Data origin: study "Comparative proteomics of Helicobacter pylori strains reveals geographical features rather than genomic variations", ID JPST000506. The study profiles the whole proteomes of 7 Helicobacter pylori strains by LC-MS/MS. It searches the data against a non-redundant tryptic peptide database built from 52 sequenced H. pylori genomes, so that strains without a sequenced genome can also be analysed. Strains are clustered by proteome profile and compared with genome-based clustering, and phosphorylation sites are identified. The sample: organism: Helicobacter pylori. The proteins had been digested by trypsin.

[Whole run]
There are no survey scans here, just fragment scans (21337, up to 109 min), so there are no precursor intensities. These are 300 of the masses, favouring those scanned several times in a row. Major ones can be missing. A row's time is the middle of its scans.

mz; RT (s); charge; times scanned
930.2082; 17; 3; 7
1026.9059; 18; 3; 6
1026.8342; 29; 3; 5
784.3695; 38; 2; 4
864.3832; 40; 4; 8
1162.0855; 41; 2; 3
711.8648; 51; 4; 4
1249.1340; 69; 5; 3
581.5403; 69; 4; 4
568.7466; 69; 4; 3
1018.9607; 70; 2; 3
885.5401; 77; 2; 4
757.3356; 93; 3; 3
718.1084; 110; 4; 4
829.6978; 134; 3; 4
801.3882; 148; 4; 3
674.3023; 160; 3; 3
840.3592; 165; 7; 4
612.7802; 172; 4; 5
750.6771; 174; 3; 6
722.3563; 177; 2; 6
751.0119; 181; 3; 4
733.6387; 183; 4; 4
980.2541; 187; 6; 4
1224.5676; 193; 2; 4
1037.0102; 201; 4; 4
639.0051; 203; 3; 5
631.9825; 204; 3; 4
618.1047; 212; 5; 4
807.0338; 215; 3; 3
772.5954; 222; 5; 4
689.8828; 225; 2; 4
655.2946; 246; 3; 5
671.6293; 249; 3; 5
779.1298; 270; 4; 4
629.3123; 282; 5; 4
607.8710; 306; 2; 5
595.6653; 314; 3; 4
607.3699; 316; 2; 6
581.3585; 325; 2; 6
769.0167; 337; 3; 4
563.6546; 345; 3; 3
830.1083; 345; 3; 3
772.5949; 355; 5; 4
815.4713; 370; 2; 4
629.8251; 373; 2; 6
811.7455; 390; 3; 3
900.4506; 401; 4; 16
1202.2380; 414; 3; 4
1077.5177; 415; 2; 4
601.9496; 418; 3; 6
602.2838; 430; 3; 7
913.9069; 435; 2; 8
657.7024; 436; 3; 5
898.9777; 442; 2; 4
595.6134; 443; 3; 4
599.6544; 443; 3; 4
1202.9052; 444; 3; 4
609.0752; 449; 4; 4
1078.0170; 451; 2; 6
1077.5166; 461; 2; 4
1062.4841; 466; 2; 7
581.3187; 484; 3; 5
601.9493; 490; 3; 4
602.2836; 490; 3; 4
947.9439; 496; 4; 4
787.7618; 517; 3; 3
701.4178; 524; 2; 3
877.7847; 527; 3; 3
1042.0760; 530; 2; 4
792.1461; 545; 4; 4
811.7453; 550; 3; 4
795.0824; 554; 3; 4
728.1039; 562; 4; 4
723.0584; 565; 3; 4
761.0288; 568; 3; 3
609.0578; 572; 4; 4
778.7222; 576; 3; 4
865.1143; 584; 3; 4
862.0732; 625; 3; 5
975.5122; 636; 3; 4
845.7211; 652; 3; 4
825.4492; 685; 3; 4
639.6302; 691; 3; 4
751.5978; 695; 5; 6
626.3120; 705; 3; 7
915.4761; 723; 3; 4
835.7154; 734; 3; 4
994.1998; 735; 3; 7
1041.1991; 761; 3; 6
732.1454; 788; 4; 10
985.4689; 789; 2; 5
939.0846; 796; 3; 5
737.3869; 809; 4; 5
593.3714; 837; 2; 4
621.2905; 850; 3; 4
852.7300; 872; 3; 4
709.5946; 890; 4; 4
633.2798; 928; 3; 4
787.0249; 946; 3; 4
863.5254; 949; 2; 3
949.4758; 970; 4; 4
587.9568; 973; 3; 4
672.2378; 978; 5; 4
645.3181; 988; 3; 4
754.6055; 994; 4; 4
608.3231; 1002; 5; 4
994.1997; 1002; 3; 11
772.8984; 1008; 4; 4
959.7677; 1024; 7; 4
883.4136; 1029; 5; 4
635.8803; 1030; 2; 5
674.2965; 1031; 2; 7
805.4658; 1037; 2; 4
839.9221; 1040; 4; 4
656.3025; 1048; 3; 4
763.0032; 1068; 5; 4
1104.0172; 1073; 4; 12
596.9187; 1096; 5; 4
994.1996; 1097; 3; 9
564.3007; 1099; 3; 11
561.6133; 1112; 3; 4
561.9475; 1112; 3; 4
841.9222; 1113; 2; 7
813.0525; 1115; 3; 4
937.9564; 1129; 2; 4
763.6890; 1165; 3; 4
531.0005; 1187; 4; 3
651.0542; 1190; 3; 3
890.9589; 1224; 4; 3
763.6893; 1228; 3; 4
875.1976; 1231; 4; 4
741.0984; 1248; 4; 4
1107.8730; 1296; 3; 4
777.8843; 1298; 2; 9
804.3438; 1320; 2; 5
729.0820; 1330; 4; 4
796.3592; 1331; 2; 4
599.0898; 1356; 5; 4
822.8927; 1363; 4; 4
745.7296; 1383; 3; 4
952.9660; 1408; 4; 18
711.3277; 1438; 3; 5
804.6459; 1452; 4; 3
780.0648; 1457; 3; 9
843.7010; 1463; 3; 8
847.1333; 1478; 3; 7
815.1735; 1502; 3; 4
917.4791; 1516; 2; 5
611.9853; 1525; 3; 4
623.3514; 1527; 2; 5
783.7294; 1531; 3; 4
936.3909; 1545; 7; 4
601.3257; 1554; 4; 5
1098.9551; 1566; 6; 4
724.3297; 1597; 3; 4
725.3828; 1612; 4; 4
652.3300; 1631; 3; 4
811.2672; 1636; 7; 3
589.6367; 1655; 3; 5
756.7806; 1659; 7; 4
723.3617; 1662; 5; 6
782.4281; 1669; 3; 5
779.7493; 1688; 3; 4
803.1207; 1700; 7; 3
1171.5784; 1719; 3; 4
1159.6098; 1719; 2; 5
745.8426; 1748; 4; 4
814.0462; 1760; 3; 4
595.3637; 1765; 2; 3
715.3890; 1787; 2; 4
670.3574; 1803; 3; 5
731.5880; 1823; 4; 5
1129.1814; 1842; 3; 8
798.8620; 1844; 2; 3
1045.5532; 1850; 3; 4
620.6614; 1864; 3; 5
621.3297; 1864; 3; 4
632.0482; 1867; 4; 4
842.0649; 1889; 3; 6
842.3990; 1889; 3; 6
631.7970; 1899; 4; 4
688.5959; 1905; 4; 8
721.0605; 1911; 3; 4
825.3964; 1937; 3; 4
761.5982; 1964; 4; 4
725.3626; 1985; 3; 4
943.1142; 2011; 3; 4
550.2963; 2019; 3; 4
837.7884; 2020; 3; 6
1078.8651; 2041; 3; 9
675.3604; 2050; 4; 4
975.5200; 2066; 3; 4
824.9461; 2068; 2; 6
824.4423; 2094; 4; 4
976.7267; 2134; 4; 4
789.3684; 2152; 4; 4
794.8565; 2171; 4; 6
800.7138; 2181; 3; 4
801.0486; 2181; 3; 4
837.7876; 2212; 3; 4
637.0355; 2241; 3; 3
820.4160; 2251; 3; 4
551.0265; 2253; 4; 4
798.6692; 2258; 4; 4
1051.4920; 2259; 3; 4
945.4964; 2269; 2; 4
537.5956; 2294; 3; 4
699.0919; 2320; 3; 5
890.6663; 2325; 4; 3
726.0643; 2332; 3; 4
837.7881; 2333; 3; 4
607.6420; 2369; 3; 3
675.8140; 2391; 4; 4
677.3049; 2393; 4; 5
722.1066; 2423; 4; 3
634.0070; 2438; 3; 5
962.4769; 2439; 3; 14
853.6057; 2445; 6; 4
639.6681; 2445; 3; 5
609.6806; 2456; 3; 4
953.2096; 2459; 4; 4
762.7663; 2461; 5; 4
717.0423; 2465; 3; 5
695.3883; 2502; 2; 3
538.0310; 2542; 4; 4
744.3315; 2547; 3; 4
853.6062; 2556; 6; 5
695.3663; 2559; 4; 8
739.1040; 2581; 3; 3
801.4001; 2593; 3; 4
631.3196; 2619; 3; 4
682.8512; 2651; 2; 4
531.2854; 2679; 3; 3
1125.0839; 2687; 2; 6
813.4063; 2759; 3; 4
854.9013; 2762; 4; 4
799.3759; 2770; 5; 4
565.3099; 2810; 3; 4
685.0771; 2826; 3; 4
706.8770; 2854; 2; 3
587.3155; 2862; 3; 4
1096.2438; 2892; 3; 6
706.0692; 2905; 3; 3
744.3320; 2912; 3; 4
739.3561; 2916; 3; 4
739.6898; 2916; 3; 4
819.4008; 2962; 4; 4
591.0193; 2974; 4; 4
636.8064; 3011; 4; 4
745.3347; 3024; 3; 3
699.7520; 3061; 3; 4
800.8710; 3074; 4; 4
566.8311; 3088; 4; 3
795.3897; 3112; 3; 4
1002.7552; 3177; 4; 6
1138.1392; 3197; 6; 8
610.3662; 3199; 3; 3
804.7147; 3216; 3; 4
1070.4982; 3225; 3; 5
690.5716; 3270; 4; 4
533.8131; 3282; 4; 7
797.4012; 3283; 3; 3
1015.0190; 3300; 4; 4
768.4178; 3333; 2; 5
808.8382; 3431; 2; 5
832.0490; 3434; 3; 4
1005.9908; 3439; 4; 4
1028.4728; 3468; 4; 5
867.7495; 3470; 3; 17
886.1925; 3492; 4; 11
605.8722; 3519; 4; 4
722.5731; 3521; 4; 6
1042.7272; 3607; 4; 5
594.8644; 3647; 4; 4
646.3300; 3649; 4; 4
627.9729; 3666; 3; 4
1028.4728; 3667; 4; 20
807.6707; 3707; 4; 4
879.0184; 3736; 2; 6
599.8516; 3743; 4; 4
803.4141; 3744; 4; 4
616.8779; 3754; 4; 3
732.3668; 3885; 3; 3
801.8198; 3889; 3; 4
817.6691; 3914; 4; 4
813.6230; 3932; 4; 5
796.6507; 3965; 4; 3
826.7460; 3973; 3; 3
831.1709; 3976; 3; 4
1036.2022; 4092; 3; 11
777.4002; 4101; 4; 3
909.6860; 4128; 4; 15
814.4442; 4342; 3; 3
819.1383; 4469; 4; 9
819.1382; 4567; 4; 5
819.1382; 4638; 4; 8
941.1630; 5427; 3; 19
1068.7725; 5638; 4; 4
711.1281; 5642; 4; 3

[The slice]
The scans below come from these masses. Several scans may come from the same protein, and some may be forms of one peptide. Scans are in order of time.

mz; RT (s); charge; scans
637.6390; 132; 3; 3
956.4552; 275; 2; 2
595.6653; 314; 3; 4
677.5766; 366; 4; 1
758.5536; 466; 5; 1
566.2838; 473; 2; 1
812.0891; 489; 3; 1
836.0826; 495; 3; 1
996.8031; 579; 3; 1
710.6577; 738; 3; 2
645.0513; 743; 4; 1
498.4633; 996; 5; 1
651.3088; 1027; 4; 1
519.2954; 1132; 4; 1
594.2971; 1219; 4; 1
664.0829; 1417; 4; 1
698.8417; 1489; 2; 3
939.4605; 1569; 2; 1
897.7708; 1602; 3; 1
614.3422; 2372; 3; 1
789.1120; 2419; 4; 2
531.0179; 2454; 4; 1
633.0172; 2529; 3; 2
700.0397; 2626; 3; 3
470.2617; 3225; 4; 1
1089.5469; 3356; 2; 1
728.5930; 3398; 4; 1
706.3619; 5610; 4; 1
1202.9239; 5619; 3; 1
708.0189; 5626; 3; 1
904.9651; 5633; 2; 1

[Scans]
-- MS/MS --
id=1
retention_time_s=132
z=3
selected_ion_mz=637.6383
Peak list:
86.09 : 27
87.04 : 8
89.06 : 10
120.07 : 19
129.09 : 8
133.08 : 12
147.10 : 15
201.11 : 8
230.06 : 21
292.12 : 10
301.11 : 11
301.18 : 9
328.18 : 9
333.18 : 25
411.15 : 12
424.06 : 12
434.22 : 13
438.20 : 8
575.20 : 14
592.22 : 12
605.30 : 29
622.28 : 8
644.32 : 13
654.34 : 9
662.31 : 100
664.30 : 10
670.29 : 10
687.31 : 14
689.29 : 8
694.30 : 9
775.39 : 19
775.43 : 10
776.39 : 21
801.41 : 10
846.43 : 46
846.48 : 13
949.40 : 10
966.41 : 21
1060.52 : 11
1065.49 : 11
Marked peaks:
86.09 → immonium L/I
230.06 → b_2+
292.12 → SFG internal
301.11 → b_3+
333.18 → y_2+
434.22 → y_3+
575.20 → b_6-NH3+
592.22 → b_6+
605.30 → y_5+
644.32 → y_6-H2O+
662.31 → y_6+
687.31 → b_7-H2O+
775.39 → y_7+
846.43 → y_8+
949.40 → b_10-NH3+
966.41 → b_10+
1065.49 → b_11+
Assignment: DNASFGIFGGVAIGGNTWK
Estimated probability: 99%
Close rivals: none close
Protein: Hop family outer membrane protein HopE (hopE, A0A0L0Q522)

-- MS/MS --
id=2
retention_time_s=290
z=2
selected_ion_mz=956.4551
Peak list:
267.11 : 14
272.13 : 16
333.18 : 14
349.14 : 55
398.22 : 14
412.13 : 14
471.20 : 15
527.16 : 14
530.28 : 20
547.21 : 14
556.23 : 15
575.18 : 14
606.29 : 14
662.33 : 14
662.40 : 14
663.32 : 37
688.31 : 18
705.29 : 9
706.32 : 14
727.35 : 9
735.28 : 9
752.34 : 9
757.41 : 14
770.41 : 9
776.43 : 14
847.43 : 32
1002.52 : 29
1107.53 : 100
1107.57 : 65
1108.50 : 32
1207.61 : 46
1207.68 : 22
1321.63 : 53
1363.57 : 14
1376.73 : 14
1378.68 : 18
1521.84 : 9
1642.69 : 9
Marked peaks: nothing assigned
Assignment: not identified

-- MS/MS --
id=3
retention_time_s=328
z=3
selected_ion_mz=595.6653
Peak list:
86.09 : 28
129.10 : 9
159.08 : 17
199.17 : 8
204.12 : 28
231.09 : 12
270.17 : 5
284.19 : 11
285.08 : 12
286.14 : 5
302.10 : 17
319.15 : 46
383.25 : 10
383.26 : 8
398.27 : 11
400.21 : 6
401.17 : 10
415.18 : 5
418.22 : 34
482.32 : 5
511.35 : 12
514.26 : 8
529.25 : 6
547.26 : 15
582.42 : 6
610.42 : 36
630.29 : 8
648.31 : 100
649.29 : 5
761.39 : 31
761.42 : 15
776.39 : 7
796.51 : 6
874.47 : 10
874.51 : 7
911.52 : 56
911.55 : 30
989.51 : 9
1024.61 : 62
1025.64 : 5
Marked peaks:
86.09 → immonium L/I
204.12 → y_2+
270.17 → VGI internal
284.19 → GIL internal
302.10 → WD internal
319.15 → y_3+
398.27 → b_4+
400.21 → y_4-H2O+
401.17 → VWD internal
418.22 → y_4+
511.35 → b_5+
514.26 → LVWD internal
529.25 → y_5-H2O+
547.26 → y_5+
582.42 → a_6+
610.42 → b_6+
630.29 → y_6-H2O+
648.31 → y_6+
761.42 → y_7+
796.51 → b_7+
874.47 → y_8+
911.52 → b_8+
989.51 → y_9+
1024.61 → b_9+
Assignment: KVGILVWDLITEVN(+0.98)GK
Estimated probability: 98%
Close rivals: none close
Protein: HtrA (htrA, A0A5P6A791)

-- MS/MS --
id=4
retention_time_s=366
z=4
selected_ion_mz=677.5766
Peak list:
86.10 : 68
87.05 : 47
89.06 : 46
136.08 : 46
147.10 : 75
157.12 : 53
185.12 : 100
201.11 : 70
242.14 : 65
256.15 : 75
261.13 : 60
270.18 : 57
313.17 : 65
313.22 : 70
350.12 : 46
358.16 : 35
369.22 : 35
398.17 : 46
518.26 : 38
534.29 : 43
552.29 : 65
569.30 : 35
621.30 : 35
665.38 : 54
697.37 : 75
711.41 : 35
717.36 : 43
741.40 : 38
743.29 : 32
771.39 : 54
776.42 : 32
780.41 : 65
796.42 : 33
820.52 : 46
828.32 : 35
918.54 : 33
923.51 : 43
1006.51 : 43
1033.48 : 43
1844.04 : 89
Marked peaks:
86.10 → immonium L/I
136.08 → immonium Y
534.29 → y_4-H2O+
552.29 → y_4+
665.38 → y_5+
780.41 → y_6+
1033.48 → y_17-H2O++
Assignment: LAALGVVDSEIM(+15.99)HEFNANDLEYLK
Estimated probability: 60%
Close rivals: none close
Protein: a variant or close relative of Isoleucine--tRNA ligase (ileS, P56456), if the peptide is right

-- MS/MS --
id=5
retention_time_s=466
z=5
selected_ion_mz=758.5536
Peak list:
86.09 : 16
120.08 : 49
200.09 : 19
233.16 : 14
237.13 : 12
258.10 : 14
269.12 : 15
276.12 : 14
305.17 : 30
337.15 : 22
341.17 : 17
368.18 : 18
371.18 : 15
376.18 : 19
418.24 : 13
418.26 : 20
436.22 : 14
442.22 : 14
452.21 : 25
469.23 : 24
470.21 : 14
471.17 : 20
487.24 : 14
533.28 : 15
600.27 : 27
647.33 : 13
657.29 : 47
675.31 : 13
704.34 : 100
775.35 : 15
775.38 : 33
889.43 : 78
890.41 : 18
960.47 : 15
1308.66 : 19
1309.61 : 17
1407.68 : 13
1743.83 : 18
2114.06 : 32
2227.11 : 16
Marked peaks:
86.09 → immonium L/I
269.12 → b_3-H2O+
305.17 → y_3+
368.18 → b_4-H2O+
376.18 → FLD internal
418.26 → y_4+
436.22 → y_9-H2O++
469.23 → b_5-H2O+
470.21 → b_5-NH3+
471.17 → PSGN(+0.98)GG internal
487.24 → b_5+
533.28 → y_5+
600.27 → b_6-H2O+
647.33 → y_6+
657.29 → b_7-H2O+
675.31 → b_7+
704.34 → y_7+
775.38 → y_8+
889.43 → y_9+
960.47 → y_10+
1308.66 → y_13+
1407.68 → y_14+
1743.83 → y_17+
2114.06 → y_21+
2227.11 → y_22+
Assignment: QASVTMGPSGN(+0.98)GGAAGAFLDAALAQHVFNSANAGNDLSAK
Estimated probability: 50%
Close rivals: QASVTMGPSGNGGAAGAFLDAALAQHVFNSANAGNDLSAK isolated at M+1 (25%)
Protein: a variant or close relative of Hop family adhesin AlpB (alpB, A0AAE7DVB1), if the peptide is right

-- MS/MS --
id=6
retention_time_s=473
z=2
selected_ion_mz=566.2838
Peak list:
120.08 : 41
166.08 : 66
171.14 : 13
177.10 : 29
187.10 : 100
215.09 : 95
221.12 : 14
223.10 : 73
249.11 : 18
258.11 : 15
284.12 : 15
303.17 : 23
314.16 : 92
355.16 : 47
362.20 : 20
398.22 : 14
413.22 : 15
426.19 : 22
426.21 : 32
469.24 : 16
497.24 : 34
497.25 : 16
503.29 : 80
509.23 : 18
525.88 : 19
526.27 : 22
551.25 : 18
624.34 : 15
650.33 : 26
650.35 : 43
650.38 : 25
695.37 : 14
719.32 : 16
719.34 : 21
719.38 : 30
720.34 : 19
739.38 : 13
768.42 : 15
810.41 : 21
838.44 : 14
Marked peaks:
120.08 → immonium F
166.08 → y_1+
187.10 → a_2+
215.09 → b_2+
223.10 → y_2+
314.16 → b_3+
413.22 → b_4+
551.25 → y_5+
719.34 → y_7+
720.34 → y_7+ M+1
838.44 → b_8+
Assignment: DVVVPAWAAGF
Estimated probability: 99%
Close rivals: none close
Protein: Acetone carboxylase subunit beta (BB432_03205, A0AAX0RI66)

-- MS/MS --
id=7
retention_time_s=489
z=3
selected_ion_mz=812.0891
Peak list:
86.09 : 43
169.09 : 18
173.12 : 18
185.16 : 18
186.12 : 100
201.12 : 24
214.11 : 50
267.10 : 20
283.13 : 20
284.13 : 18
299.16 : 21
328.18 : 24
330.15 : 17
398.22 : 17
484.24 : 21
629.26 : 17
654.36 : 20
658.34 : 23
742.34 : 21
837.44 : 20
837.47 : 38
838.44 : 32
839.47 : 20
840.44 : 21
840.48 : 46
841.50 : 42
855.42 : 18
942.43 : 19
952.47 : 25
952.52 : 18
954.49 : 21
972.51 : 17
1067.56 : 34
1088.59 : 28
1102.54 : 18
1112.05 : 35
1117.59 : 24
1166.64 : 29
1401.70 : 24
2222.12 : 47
Marked peaks:
86.09 → immonium L/I
186.12 → a_2+
283.13 → b_3-H2O+
284.13 → b_3-NH3+
484.24 → b_5-NH3+
838.44 → y_14-NH3++
1067.56 → y_18++
1088.59 → y_9+
1102.54 → y_19-NH3++
1401.70 → y_12+
Assignment: NVSLSIKQYEAIHEAYQILSK
Estimated probability: 60%
Close rivals: none close
Protein: a variant or close relative of HopQ (hopQ, Q3KRW5), if the peptide is right

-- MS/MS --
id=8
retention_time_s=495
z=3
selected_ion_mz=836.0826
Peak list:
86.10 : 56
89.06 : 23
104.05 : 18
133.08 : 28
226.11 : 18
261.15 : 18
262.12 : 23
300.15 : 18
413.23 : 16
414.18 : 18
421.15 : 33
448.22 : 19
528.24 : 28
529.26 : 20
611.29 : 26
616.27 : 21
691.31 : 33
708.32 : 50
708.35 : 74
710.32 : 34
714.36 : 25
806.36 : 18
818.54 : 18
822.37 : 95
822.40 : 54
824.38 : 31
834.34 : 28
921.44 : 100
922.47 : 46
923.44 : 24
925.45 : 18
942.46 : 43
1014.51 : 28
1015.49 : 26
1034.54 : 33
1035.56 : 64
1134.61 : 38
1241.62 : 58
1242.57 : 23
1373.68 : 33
Marked peaks:
86.10 → immonium L/I
300.15 → ALD internal
421.15 → PYC(+57.02) internal
448.22 → y_3+
528.24 → PMALD internal
611.29 → y_4+
691.31 → y_5-NH3+
708.35 → y_5+
714.36 → b_7+
822.40 → y_6+
921.44 → y_7+
925.45 → b_9-NH3+
942.46 → b_9+
1034.54 → y_8+
1035.56 → y_8+ M+1
1241.62 → b_12+
Assignment: LIGQTNSPMALDMVLVNPYC(+57.02)LR isolated at M+1
Estimated probability: 70%
Close rivals: none close
Protein: a variant or close relative of Flagellar assembly factor FliW 1 (fliW1, O25769), if the peptide is right

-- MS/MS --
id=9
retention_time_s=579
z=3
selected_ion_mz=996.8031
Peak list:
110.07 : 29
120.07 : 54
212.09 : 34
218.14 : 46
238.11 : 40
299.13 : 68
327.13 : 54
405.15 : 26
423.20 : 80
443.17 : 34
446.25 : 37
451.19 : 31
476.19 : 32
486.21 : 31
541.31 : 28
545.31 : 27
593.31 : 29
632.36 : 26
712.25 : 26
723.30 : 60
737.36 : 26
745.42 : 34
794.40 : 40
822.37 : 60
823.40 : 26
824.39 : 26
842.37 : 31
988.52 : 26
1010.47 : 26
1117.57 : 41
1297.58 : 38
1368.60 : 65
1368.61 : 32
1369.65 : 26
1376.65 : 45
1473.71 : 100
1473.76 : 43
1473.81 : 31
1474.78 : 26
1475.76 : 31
Marked peaks:
110.07 → immonium H
218.14 → y_2+
405.15 → PC(+57.02)F internal
423.20 → VWH internal
446.25 → y_4+
476.19 → PC(+57.02)FA internal
486.21 → ENEL internal
545.31 → y_5+
632.36 → y_6+
723.30 → b_7+
737.36 → y_14++
745.42 → y_7+
822.37 → b_8+
988.52 → y_9+
1117.57 → y_10+
1297.58 → b_12+
1368.61 → b_13+
1376.65 → y_13+
1473.76 → y_14+
1474.78 → y_14+ M+1
1475.76 → y_14+ M+2
Assignment: GGN(+0.98)AVWHVPC(+57.02)FAAFPSATENELSVLDAK
Estimated probability: 85%
Close rivals: none close
Protein: NADP-specific glutamate dehydrogenase (gdhA, P55990)

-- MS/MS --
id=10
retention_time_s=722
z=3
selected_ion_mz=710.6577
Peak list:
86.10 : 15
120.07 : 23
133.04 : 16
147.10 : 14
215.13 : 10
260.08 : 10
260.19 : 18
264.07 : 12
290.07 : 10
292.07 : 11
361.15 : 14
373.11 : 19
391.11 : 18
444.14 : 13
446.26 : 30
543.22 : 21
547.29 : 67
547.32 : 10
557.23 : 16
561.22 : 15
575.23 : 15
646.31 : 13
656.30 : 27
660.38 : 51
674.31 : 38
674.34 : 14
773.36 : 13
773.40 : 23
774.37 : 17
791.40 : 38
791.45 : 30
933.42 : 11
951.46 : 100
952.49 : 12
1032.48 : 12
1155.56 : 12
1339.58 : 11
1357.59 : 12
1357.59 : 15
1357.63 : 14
Marked peaks:
86.10 → immonium L/I
215.13 → y_4-NH3++
260.19 → y_2+
446.26 → y_4+
543.22 → b_5-H2O+
547.32 → y_5+
561.22 → b_5+
656.30 → b_6-H2O+
660.38 → y_6+
674.31 → b_6+
773.40 → b_7+
791.45 → y_7+
933.42 → y_8-H2O+
951.46 → y_8+
1032.48 → b_10+
1155.56 → y_10+
1339.58 → b_12+
1357.63 → y_12+
Assignment: VAC(+57.02)ETLVSN(+0.98)GFC(+57.02)MITGELK
Estimated probability: 95%
Close rivals: none close
Protein: S-adenosylmethionine synthase (metK, P56460)

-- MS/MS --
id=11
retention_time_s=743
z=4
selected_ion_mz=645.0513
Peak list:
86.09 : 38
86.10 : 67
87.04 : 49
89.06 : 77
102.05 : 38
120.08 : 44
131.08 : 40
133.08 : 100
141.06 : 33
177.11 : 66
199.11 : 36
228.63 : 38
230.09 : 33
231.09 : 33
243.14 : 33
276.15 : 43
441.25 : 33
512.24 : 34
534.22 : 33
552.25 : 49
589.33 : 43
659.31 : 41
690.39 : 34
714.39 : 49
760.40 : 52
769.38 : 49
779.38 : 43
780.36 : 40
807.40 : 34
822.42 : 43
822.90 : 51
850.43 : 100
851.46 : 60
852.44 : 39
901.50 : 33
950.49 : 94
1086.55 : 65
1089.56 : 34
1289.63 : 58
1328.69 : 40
Marked peaks:
86.10 → immonium L/I
102.05 → immonium E
276.15 → y_2+
552.25 → y_4+
714.39 → y_12++
779.38 → y_6+
822.42 → y_14++
850.43 → y_7+
1086.55 → y_9+
1328.69 → y_11+
Assignment: (+57.02)-TNKPC(+57.02)FESEVLEHVANLFEEK
Estimated probability: 25%
Close rivals: TNK(+57.02)PC(+57.02)FESEVLEHVANLFEEK (5%)
Protein: a variant or close relative of Isoleucine--tRNA ligase (ileS, P56456), if the peptide is right

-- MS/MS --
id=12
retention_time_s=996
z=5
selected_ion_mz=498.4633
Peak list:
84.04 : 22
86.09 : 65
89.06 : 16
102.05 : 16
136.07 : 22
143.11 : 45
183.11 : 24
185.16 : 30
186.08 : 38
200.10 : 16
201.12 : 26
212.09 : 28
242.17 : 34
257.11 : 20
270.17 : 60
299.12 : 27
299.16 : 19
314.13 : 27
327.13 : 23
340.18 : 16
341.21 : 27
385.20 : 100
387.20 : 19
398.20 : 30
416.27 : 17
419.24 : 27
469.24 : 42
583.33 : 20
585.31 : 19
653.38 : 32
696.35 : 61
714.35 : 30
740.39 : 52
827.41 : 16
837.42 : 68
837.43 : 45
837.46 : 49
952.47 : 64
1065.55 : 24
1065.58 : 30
Marked peaks:
84.04 → immonium E-H2O
86.09 → immonium L/I
102.05 → immonium E
143.11 → a_1+
242.17 → a_2+
257.11 → ANA internal
270.17 → b_2+
299.16 → IAN internal
341.21 → QVI internal
385.20 → b_3+
398.20 → y_3+
419.24 → y_8++
469.24 → y_4+
585.31 → b_5+
653.38 → y_6+
696.35 → b_6-H2O+
714.35 → b_6+
740.39 → y_7+
827.41 → b_7+
837.46 → y_8+
952.47 → y_9+
1065.58 → y_10+
Assignment: (+57.02)-IVDLSEIIANAQVIDPSALAHNK
Estimated probability: 35%
Close rivals: none close
Protein: Transcription elongation factor GreA (greA, A0A1A9GZR6), if the peptide is right

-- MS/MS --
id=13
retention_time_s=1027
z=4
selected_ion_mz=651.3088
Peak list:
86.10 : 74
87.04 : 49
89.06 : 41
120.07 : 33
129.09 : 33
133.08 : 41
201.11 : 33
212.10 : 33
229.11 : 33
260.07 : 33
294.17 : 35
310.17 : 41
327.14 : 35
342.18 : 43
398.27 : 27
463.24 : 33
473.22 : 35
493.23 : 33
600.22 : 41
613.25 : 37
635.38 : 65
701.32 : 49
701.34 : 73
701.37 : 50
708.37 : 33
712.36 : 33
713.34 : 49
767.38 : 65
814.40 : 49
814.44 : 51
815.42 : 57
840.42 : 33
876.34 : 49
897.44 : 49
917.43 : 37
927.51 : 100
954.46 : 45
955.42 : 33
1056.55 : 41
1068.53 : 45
Marked peaks:
86.10 → immonium L/I
310.17 → y_2+
342.18 → y_5-H2O++
600.22 → PNGESD internal
701.34 → y_5+
814.44 → y_6+
897.44 → b_9+
927.51 → y_7+
1056.55 → y_8+
1068.53 → b_11+
Assignment: GDSVSIQLPNGESDFEILDIYYK
Estimated probability: 90%
Close rivals: none close
Protein: Transcription elongation factor GreA (greA, A0A1A9GZR6)

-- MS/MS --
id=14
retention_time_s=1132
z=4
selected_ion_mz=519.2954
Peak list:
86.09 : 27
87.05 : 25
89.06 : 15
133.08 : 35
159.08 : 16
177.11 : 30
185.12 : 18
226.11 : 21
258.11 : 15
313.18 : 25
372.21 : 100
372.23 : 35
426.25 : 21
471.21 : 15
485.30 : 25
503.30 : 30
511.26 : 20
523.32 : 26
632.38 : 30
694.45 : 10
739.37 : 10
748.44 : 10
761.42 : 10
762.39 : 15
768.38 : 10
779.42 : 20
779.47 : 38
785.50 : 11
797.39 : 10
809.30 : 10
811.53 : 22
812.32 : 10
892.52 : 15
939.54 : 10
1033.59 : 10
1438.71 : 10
Marked peaks:
313.18 → b_3+
372.23 → y_3+
426.25 → b_4+
485.30 → y_4+
503.30 → y_8++
523.32 → b_5+
632.38 → y_5+
762.39 → y_6-NH3+
779.42 → y_6+
892.52 → y_7+
Assignment: IAQLPLTGSTSIIFFLPQK
Estimated probability: 90%
Close rivals: none close
Protein: Pigment epithelium-derived factor (SERPINF1, Q95121, Bos taurus), a common contaminant

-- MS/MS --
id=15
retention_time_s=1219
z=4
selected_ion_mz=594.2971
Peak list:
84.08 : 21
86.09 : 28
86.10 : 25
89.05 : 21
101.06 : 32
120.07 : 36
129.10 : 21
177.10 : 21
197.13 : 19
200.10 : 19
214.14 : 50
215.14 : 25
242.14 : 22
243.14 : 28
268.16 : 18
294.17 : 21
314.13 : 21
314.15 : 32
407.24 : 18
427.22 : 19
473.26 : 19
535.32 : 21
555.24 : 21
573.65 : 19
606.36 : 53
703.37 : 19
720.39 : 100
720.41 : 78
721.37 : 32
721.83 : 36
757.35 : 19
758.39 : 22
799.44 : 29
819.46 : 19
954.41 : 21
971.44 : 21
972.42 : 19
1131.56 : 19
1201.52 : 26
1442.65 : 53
Marked peaks:
268.16 → y_4++
294.17 → y_2+
314.15 → NAQ internal
427.22 → NAQI internal
535.32 → y_4+
606.36 → y_5+
703.37 → y_6-NH3+
720.41 → y_6+
721.83 → b_12++
758.39 → y_13-NH3++
819.46 → y_7+
954.41 → b_8-NH3+
971.44 → b_8+
1442.65 → b_12+
Assignment: (+57.02)-ALNDEELEKVEDLVNAQIFK
Estimated probability: 30%
Close rivals: none close
Protein: Alanine--tRNA ligase (alaS, P56452), if the peptide is right

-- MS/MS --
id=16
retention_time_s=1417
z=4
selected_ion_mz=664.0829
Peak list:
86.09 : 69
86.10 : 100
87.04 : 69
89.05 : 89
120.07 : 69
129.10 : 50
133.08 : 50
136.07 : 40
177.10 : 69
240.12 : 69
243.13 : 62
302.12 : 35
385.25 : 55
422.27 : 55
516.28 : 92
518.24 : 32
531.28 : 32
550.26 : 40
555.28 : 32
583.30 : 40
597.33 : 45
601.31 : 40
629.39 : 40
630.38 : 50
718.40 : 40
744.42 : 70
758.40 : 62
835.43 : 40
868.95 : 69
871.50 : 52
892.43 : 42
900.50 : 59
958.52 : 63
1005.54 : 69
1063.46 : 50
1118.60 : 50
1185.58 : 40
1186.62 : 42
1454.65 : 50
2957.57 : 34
Marked peaks:
385.25 → y_3+
516.28 → y_4+
550.26 → PSHLD internal
758.40 → y_6+
835.43 → y_14-H2O++
871.50 → y_7+
892.43 → y_15-NH3++
958.52 → y_8+
1063.46 → b_10-H2O+
1454.65 → b_13+
Assignment: QSGMKPSHLDEIMQLSLELMPLR
Estimated probability: 90%
Close rivals: none close
Protein: a variant or close relative of Flagellar biosynthesis protein FlhF (B0X69_04885, A0A4Y4WXY3)

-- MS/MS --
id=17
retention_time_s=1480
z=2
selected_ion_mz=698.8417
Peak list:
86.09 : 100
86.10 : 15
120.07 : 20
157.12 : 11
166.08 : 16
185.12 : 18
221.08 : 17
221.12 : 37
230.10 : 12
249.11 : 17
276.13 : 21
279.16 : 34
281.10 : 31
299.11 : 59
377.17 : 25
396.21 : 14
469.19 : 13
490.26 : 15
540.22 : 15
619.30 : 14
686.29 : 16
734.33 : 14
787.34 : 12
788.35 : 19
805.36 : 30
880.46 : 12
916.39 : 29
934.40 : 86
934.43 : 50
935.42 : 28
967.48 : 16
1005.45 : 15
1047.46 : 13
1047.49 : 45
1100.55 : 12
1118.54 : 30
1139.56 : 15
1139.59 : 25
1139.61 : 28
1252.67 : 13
Marked peaks:
249.11 → b_2+
377.17 → b_3+
490.26 → b_4+
619.30 → b_5+
734.33 → b_6+
787.34 → b_7-H2O+
788.35 → b_7-NH3+
805.36 → b_7+
916.39 → b_8-H2O+
934.43 → b_8+
935.42 → b_8+ M+1
1047.49 → b_9+
1118.54 → b_10+
Assignment: TFQLEDAEIAIF
Estimated probability: 99%
Close rivals: none close
Protein: 2-oxoacid:ferredoxin oxidoreductase subunit alpha (HGK51_05280, A0ABD7CCW7)

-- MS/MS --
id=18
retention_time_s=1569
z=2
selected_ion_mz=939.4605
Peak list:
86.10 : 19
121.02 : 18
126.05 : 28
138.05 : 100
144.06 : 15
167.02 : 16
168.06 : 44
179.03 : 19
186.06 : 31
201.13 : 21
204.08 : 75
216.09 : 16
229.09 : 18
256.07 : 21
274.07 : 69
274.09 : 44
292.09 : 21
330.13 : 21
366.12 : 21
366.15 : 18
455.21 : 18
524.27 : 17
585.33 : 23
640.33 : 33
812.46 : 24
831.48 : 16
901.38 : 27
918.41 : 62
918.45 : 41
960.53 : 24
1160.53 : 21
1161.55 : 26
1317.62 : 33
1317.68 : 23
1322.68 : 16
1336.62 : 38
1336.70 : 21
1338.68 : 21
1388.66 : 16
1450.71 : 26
Marked peaks:
86.10 → immonium L/I
455.21 → y_4-NH3+
524.27 → b_5-H2O+
585.33 → y_5+
812.46 → y_7+
901.38 → b_8-H2O+
1336.62 → y_11+
1388.66 → b_12-H2O+
Assignment: VNNTLN(+0.98)DFFNLLNNPK
Estimated probability: 25%
Close rivals: VNNTLNDFFN(+0.98)LLNNPK (10%)
Protein: Methyl-accepting chemotaxis protein (F7218_01955, A0A7K1NZ06), if the peptide is right

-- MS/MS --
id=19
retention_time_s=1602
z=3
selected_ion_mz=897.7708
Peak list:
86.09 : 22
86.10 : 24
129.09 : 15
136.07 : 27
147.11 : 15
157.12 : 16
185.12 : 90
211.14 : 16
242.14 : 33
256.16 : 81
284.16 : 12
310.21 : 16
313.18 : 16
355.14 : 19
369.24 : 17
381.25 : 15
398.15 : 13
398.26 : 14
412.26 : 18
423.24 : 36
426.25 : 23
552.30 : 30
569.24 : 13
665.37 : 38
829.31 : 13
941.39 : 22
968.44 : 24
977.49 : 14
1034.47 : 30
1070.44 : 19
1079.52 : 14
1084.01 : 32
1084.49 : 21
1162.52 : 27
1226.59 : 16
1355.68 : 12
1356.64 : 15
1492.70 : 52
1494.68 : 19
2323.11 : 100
Marked peaks:
86.09 → a_1+
86.10 → immonium L/I
147.11 → y_1+
185.12 → b_2+
242.14 → ALG internal
256.16 → b_3+
313.18 → AALG internal
369.24 → b_4+
398.15 → MHE internal
423.24 → y_3+
552.30 → y_4+
665.37 → y_5+
968.44 → y_16-NH3++
1034.47 → y_17++
1079.52 → y_9+
1084.01 → y_18++
1226.59 → y_10+
1355.68 → y_11+
1492.70 → y_12+
2323.11 → y_20+
Assignment: LAALGVVDSEIMHEFNANDLEYLK
Estimated probability: 90%
Close rivals: none close
Protein: a variant or close relative of Isoleucine--tRNA ligase (ileS, P56456)

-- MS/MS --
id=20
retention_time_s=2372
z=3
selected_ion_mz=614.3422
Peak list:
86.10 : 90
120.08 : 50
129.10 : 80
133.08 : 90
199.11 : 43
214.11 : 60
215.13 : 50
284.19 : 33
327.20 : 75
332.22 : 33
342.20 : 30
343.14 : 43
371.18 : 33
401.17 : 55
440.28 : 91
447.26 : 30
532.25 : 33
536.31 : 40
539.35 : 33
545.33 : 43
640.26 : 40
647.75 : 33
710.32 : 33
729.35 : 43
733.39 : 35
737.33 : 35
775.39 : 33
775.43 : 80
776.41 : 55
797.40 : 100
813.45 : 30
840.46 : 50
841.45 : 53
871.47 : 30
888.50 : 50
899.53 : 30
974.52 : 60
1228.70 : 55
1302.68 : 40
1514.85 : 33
Marked peaks:
86.10 → immonium L/I
129.10 → a_1+
214.11 → b_2+
215.13 → y_4-NH3++
284.19 → GIL internal
327.20 → b_3+
332.22 → y_3+
342.20 → DLI internal
401.17 → VWD internal
440.28 → b_4+
539.35 → b_5+
545.33 → y_5+
775.43 → y_7+
840.46 → b_7+
841.45 → b_7+ M+1
871.47 → y_8-NH3+
888.50 → y_8+
1302.68 → y_11+
1514.85 → y_13+
Assignment: (+57.02)-VGILVWDLITEVNGKK
Estimated probability: 70%
Close rivals: none close
Protein: HtrA (htrA, A0A5P6A791), if the peptide is right

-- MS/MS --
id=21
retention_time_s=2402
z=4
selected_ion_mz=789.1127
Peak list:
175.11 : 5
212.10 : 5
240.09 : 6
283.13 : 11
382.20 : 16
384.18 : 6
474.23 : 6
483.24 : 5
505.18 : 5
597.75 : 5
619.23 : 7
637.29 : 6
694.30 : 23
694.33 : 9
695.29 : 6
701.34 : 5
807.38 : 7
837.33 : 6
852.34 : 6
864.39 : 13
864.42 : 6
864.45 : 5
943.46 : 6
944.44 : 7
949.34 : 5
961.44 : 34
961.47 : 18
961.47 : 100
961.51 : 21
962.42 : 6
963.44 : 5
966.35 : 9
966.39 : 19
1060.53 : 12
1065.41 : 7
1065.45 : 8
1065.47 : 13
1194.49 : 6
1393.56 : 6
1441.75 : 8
Marked peaks:
212.10 → b_2+
384.18 → TPAN internal
474.23 → y_4+
619.23 → b_5+
637.29 → y_5+
694.30 → y_6+
807.38 → y_7+
837.33 → b_7+
864.42 → y_8+
943.46 → y_9-H2O+
944.44 → y_9-NH3+
949.34 → b_8-NH3+
961.47 → y_9+
966.39 → b_8+
1060.53 → y_10+
1065.45 → b_9+
1194.49 → b_10+
1393.56 → b_12+
1441.75 → y_14+
Assignment: NPEN(+0.98)YFAEVEQAAFTPANVVPGIGYSPDR
Estimated probability: 60%
Close rivals: N(+0.98)PENYFAEVEQAAFTPANVVPGIGYSPDR (35%)
Protein: Catalase (katA, A0A7G1HNB5)

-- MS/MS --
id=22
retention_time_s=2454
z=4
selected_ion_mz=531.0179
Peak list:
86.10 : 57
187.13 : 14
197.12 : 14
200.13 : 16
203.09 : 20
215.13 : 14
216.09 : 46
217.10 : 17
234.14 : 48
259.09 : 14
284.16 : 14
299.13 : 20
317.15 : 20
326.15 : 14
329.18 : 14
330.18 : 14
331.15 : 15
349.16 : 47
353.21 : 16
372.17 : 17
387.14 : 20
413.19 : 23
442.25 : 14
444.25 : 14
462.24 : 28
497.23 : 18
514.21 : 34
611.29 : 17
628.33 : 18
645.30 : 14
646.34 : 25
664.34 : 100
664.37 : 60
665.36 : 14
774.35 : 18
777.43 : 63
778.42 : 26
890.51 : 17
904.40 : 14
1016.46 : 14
Marked peaks:
86.10 → immonium L/I
216.09 → b_2+
234.14 → y_2+
259.09 → EE internal
299.13 → b_3-H2O+
317.15 → b_3+
329.18 → QSL internal
331.15 → y_3-H2O+
349.16 → y_3+
372.17 → LEE internal
444.25 → y_4-H2O+
462.24 → y_4+
514.21 → b_5-H2O+
645.30 → b_6+
646.34 → y_6-H2O+
664.34 → y_6+
665.36 → y_12-H2O++
774.35 → b_7+
777.43 → y_7+
778.42 → y_7+ M+1
890.51 → y_8+
1016.46 → b_9+
Assignment: NTTQSLEEITNIITTIDSK
Estimated probability: 99%
Close rivals: none close
Protein: Methyl-accepting chemotaxis protein (F7218_01955, A0A7K1NZ06)

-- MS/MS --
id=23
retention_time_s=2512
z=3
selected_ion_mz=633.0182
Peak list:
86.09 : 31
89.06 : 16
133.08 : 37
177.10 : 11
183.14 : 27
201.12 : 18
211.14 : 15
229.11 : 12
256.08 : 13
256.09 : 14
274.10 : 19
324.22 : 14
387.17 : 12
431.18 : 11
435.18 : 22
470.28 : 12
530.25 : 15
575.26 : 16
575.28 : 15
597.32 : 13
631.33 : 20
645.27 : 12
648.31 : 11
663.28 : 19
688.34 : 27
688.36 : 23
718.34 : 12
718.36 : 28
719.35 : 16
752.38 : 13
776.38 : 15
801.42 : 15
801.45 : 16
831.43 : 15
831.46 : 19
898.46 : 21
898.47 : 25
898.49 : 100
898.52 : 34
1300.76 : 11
Marked peaks:
86.09 → immonium L/I
256.09 → b_3-H2O+
274.10 → b_3+
387.17 → b_4+
597.32 → b_6+
631.33 → y_5+
718.36 → y_6+
831.46 → y_7+
1300.76 → y_12+
Assignment: N(+0.98)SALPILAATLLSQQEVK
Estimated probability: 85%
Close rivals: none close
Protein: UDP-N-acetylglucosamine 1-carboxyvinyltransferase (murA, A0A0L0QGA2)

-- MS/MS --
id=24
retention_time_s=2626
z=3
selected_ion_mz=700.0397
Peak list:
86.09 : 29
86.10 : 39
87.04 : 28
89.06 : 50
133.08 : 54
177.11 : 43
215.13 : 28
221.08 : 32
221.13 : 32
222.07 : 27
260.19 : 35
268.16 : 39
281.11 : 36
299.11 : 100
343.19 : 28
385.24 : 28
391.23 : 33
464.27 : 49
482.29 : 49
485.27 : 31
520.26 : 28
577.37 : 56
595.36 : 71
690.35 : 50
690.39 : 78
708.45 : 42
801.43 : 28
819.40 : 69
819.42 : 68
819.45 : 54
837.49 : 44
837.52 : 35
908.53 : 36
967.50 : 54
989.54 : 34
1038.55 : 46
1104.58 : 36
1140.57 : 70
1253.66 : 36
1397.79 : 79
Marked peaks: nothing assigned
Assignment: not identified

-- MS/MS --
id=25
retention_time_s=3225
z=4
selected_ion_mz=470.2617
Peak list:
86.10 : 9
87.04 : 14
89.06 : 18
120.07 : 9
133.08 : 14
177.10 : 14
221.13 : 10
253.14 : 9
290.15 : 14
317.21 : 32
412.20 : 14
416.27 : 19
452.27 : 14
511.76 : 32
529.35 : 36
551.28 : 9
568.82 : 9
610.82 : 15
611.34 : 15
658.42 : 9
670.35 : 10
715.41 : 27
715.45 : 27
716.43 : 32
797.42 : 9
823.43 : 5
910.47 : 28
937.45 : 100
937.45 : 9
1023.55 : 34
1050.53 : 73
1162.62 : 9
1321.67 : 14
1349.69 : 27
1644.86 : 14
Marked peaks: nothing assigned
Assignment: unidentified

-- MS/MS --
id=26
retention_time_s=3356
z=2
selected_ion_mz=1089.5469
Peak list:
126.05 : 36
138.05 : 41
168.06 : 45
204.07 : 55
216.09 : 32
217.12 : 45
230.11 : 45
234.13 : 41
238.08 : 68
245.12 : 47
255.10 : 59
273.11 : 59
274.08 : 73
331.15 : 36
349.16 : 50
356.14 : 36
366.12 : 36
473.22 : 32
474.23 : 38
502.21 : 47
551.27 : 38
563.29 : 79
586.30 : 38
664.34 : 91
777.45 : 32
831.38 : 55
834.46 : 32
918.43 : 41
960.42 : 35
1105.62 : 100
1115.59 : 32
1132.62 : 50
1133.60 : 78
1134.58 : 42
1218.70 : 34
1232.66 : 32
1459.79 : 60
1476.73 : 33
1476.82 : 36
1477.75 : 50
Compared with scan 22, the neutral mass is about 57.04 Da heavier. The peaks in common include that scan's y_2+, y_3+, y_6+ and y_7+. Moved by the same mass: scan 22's b_7+ to 831.38.
Marked peaks:
217.12 → y_2-NH3+
234.13 → y_2+
245.12 → a_2+
255.10 → b_2-H2O+
273.11 → b_2+
331.15 → y_3-H2O+
349.16 → y_3+
356.14 → b_3-H2O+
473.22 → EEIT internal
474.23 → a_4+
502.21 → b_4+
563.29 → y_5+
664.34 → y_6+
777.45 → y_7+
831.38 → b_7+
960.42 → b_8+
1105.62 → y_10+
1218.70 → y_11+
1459.79 → y_13-NH3+
1476.82 → y_13+
Assignment: (+57.02)-NTTQSLEEITNIITTIDSK
Estimated probability: 75%
Close rivals: none close
Protein: Methyl-accepting chemotaxis protein (F7218_01955, A0A7K1NZ06), if the peptide is right

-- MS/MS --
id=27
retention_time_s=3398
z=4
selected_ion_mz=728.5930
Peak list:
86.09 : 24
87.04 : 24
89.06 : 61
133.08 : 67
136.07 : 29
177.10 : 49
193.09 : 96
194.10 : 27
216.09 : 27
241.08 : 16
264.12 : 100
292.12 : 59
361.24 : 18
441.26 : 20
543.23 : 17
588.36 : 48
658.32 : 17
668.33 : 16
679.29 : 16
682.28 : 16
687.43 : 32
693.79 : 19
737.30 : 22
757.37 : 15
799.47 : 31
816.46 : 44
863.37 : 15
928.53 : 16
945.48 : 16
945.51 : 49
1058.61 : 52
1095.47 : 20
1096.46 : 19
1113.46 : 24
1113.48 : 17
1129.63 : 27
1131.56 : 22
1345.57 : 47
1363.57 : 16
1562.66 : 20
Marked peaks:
86.09 → immonium L/I
264.12 → a_2+
292.12 → b_2+
361.24 → y_3+
588.36 → y_5+
679.29 → PLSDEH internal
687.43 → y_6+
693.79 → b_12-H2O++
816.46 → y_7+
945.51 → y_8+
1058.61 → y_9+
1129.63 → y_10+
Assignment: (+57.02)-YAPLSDEHTTMTYSQALEEVLNTLK
Estimated probability: 35%
Close rivals: none close
Protein: M3 family oligoendopeptidase (F7218_01730, A0A7K1NZH6), if the peptide is right

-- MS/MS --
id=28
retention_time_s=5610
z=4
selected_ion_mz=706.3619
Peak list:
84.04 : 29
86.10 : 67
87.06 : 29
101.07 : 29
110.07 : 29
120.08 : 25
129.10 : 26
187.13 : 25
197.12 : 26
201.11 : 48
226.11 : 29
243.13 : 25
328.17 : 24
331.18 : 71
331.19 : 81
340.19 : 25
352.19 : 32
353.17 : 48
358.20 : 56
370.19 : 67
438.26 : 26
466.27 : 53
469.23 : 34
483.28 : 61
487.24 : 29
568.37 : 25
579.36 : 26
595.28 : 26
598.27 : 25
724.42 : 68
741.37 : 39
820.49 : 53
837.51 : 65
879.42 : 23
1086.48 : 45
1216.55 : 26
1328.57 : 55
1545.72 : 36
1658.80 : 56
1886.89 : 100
Marked peaks:
84.04 → immonium E-H2O
86.10 → immonium L/I
87.06 → immonium N
101.07 → a_1+
129.10 → y_1-H2O+
243.13 → LE internal
328.17 → y_6-H2O++
331.19 → y_3+
352.19 → b_3-H2O+
353.17 → b_3-NH3+
370.19 → b_3+
466.27 → b_4-NH3+
483.28 → b_4+
579.36 → b_5-NH3+
724.42 → b_6+
820.49 → b_7-NH3+
837.51 → b_7+
879.42 → y_15++
1545.72 → y_13+
1658.80 → y_14+
1886.89 → y_16+
Assignment: QLQLIQLVEVLEDDDERLINDPSK
Estimated probability: 90%
Close rivals: none close
Protein: a variant or close relative of Transcription termination/antitermination protein NusA (nusA, P55977)

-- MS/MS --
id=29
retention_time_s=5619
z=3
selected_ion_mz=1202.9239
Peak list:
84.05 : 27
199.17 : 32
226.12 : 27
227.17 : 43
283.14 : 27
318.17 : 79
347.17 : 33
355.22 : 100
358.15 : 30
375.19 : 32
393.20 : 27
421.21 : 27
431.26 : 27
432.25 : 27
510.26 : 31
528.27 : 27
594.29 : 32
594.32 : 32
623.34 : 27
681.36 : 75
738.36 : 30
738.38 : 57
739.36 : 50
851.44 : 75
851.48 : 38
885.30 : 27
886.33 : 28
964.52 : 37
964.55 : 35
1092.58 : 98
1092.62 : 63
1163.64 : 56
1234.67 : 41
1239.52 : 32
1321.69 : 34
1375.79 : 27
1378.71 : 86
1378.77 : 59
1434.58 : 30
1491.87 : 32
Marked peaks:
199.17 → a_2+
226.12 → QP internal
227.17 → b_2+
318.17 → y_3+
355.22 → b_3+
375.19 → GFGL internal
421.21 → LGSY internal
431.26 → y_4+
594.32 → y_5+
681.36 → b_6+
738.38 → b_7+
851.44 → y_8+
964.55 → y_9+
1092.62 → y_11+
1163.64 → y_12+
1234.67 → y_13+
1239.52 → b_13+
1321.69 → y_14+
1378.71 → y_15+
1491.87 → y_16+
Assignment: LIQPNN(+0.98)GGGGSNESSGFGLGSAILGSAAGAILGSYIGNK
Estimated probability: 45%
Close rivals: LIQPNNGGGGSNESSGFGLGSAILGSAAGAILGSYIGNK isolated at M+1 (15%); LIQPN(+0.98)NGGGGSNESSGFGLGSAILGSAAGAILGSYIGNK (10%); LIQPNNGGGGSN(+0.98)ESSGFGLGSAILGSAAGAILGSYIGNK (10%)
Protein: a variant or close relative of UPF0323 lipoprotein HP_0232 (HP_0232, O25018), if the peptide is right

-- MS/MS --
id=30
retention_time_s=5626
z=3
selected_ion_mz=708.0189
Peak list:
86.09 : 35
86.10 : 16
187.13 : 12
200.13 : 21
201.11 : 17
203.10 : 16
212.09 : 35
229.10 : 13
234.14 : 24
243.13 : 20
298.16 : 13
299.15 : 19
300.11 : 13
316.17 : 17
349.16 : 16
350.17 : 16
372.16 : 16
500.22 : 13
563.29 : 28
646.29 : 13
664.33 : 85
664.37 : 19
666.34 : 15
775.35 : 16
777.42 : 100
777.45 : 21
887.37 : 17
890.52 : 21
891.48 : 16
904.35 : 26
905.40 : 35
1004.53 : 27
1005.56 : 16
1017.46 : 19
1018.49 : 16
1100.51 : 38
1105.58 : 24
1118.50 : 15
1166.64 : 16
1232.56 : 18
Against scan 22, the neutral mass is about 0.99 Da heavier. Recurring here: scan 22's y_2+, y_3+, y_6+, y_7+ and y_8+. Shifted by that mass: scan 22's b_6+ to 646.29, b_7+ to 775.35, b_9+ to 1017.46.
Marked peaks:
86.09 → immonium L/I
203.10 → TT internal
234.14 → y_2+
243.13 → LE internal
300.11 → b_3-H2O+
349.16 → y_3+
563.29 → y_5+
646.29 → b_6+
664.33 → y_6+
775.35 → b_7+
777.42 → y_7+
887.37 → b_8-NH3+
890.52 → y_8+
904.35 → b_8+
1004.53 → y_9+
1017.46 → b_9+
1100.51 → b_10-H2O+
1105.58 → y_10+
1118.50 → b_10+
1232.56 → b_11+
Assignment: N(+0.98)TTQSLEEITNIITTIDSK
Estimated probability: 90%
Close rivals: NTTQ(+0.98)SLEEITNIITTIDSK (10%)
Protein: Methyl-accepting chemotaxis protein (F7218_01955, A0A7K1NZ06)

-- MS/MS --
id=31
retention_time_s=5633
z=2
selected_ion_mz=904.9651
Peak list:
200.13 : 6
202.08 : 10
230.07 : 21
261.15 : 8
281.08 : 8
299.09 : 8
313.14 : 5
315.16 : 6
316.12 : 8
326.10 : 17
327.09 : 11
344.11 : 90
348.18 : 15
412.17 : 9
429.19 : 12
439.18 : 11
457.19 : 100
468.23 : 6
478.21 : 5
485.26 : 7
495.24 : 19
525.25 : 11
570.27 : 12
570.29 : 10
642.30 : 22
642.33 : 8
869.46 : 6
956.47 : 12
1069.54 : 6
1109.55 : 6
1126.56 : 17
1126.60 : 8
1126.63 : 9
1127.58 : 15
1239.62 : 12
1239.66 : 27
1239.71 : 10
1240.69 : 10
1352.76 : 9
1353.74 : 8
Marked peaks:
202.08 → a_2+
230.07 → b_2+
261.15 → y_2+
315.16 → LSN internal
316.12 → a_3+
326.10 → b_3-H2O+
327.09 → b_3-NH3+
344.11 → b_3+
348.18 → y_3+
439.18 → b_4-H2O+
457.19 → b_4+
478.21 → y_4-NH3+
495.24 → y_4+
570.29 → b_5+
642.33 → y_5+
869.46 → y_7+
956.47 → y_8+
1069.54 → y_9+
1109.55 → y_10-NH3+
1126.60 → y_10+
1239.66 → y_11+
1240.69 → y_11+ M+1
1352.76 → y_12+
1353.74 → y_12+ M+1
Assignment: (+57.02)-DGNLIIGLSNIFFSNK
Estimated probability: 65%
Close rivals: D(+57.02)GNLIIGLSNIFFSNK (10%)
Protein: a variant or close relative of Disulfide isomerase (DD776_01610, A0A2T6TDQ8), if the peptide is right

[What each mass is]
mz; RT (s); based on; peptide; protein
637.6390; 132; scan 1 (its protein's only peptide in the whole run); DNASFGIFGGVAIGGNTWK; hopE (rests on one peptide)
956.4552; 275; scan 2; unlabelled; -
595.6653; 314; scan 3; KVGILVWDLITEVN(+0.98)GK; htrA
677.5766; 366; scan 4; LAALGVVDSEIM(+15.99)HEFNANDLEYLK (uncertain); a variant or close relative of ileS, if the peptide is right
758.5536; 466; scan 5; QASVTMGPSGN(+0.98)GGAAGAFLDAALAQHVFNSANAGNDLSAK (only a guess); a variant or close relative of alpB, if the peptide is right
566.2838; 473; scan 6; DVVVPAWAAGF; Acetone carboxylase subunit beta (A0AAX0RI66)
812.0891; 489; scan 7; NVSLSIKQYEAIHEAYQILSK (uncertain); a variant or close relative of hopQ, if the peptide is right
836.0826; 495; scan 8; LIGQTNSPMALDMVLVNPYC(+57.02)LR isolated at M+1 (uncertain); a variant or close relative of fliW1, if the peptide is right
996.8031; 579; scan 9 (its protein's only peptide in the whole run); GGN(+0.98)AVWHVPC(+57.02)FAAFPSATENELSVLDAK; gdhA (rests on one peptide)
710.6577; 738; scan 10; VAC(+57.02)ETLVSN(+0.98)GFC(+57.02)MITGELK; metK
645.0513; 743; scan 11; (+57.02)-TNKPC(+57.02)FESEVLEHVANLFEEK (only a guess); a variant or close relative of ileS, if the peptide is right
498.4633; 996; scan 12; (+57.02)-IVDLSEIIANAQVIDPSALAHNK (only a guess); greA, if the peptide is right
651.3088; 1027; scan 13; GDSVSIQLPNGESDFEILDIYYK; greA
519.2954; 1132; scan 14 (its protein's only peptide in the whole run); IAQLPLTGSTSIIFFLPQK; SERPINF1 of Bos taurus, a contaminant (rests on one peptide)
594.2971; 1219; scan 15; (+57.02)-ALNDEELEKVEDLVNAQIFK (only a guess); alaS, if the peptide is right
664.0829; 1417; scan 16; QSGMKPSHLDEIMQLSLELMPLR; a variant or close relative of Flagellar biosynthesis protein FlhF (A0A4Y4WXY3)
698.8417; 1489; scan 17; TFQLEDAEIAIF; 2-oxoacid:ferredoxin oxidoreductase subunit alpha (A0ABD7CCW7)
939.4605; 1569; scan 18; VNNTLN(+0.98)DFFNLLNNPK (only a guess); Methyl-accepting chemotaxis protein (A0A7K1NZ06), if the peptide is right
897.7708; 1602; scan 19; LAALGVVDSEIMHEFNANDLEYLK; a variant or close relative of ileS
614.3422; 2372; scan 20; (+57.02)-VGILVWDLITEVNGKK (uncertain); htrA, if the peptide is right
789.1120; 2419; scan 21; NPEN(+0.98)YFAEVEQAAFTPANVVPGIGYSPDR (site uncertain); katA
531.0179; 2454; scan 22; NTTQSLEEITNIITTIDSK; Methyl-accepting chemotaxis protein (A0A7K1NZ06)
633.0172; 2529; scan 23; N(+0.98)SALPILAATLLSQQEVK; murA
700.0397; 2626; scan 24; unlabelled; -
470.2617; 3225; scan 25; unlabelled; -
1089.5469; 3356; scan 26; (+57.02)-NTTQSLEEITNIITTIDSK (uncertain); Methyl-accepting chemotaxis protein (A0A7K1NZ06), if the peptide is right
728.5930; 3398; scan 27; (+57.02)-YAPLSDEHTTMTYSQALEEVLNTLK (only a guess); M3 family oligoendopeptidase (A0A7K1NZH6), if the peptide is right
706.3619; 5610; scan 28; QLQLIQLVEVLEDDDERLINDPSK; a variant or close relative of nusA
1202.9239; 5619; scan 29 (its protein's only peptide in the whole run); LIQPNN(+0.98)GGGGSNESSGFGLGSAILGSAAGAILGSYIGNK (only a guess); a variant or close relative of HP_0232, if the peptide is right (rests on one peptide)
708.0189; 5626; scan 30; N(+0.98)TTQSLEEITNIITTIDSK (site uncertain); Methyl-accepting chemotaxis protein (A0A7K1NZ06)
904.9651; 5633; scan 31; (+57.02)-DGNLIIGLSNIFFSNK (uncertain); a variant or close relative of Disulfide isomerase (A0A2T6TDQ8), if the peptide is right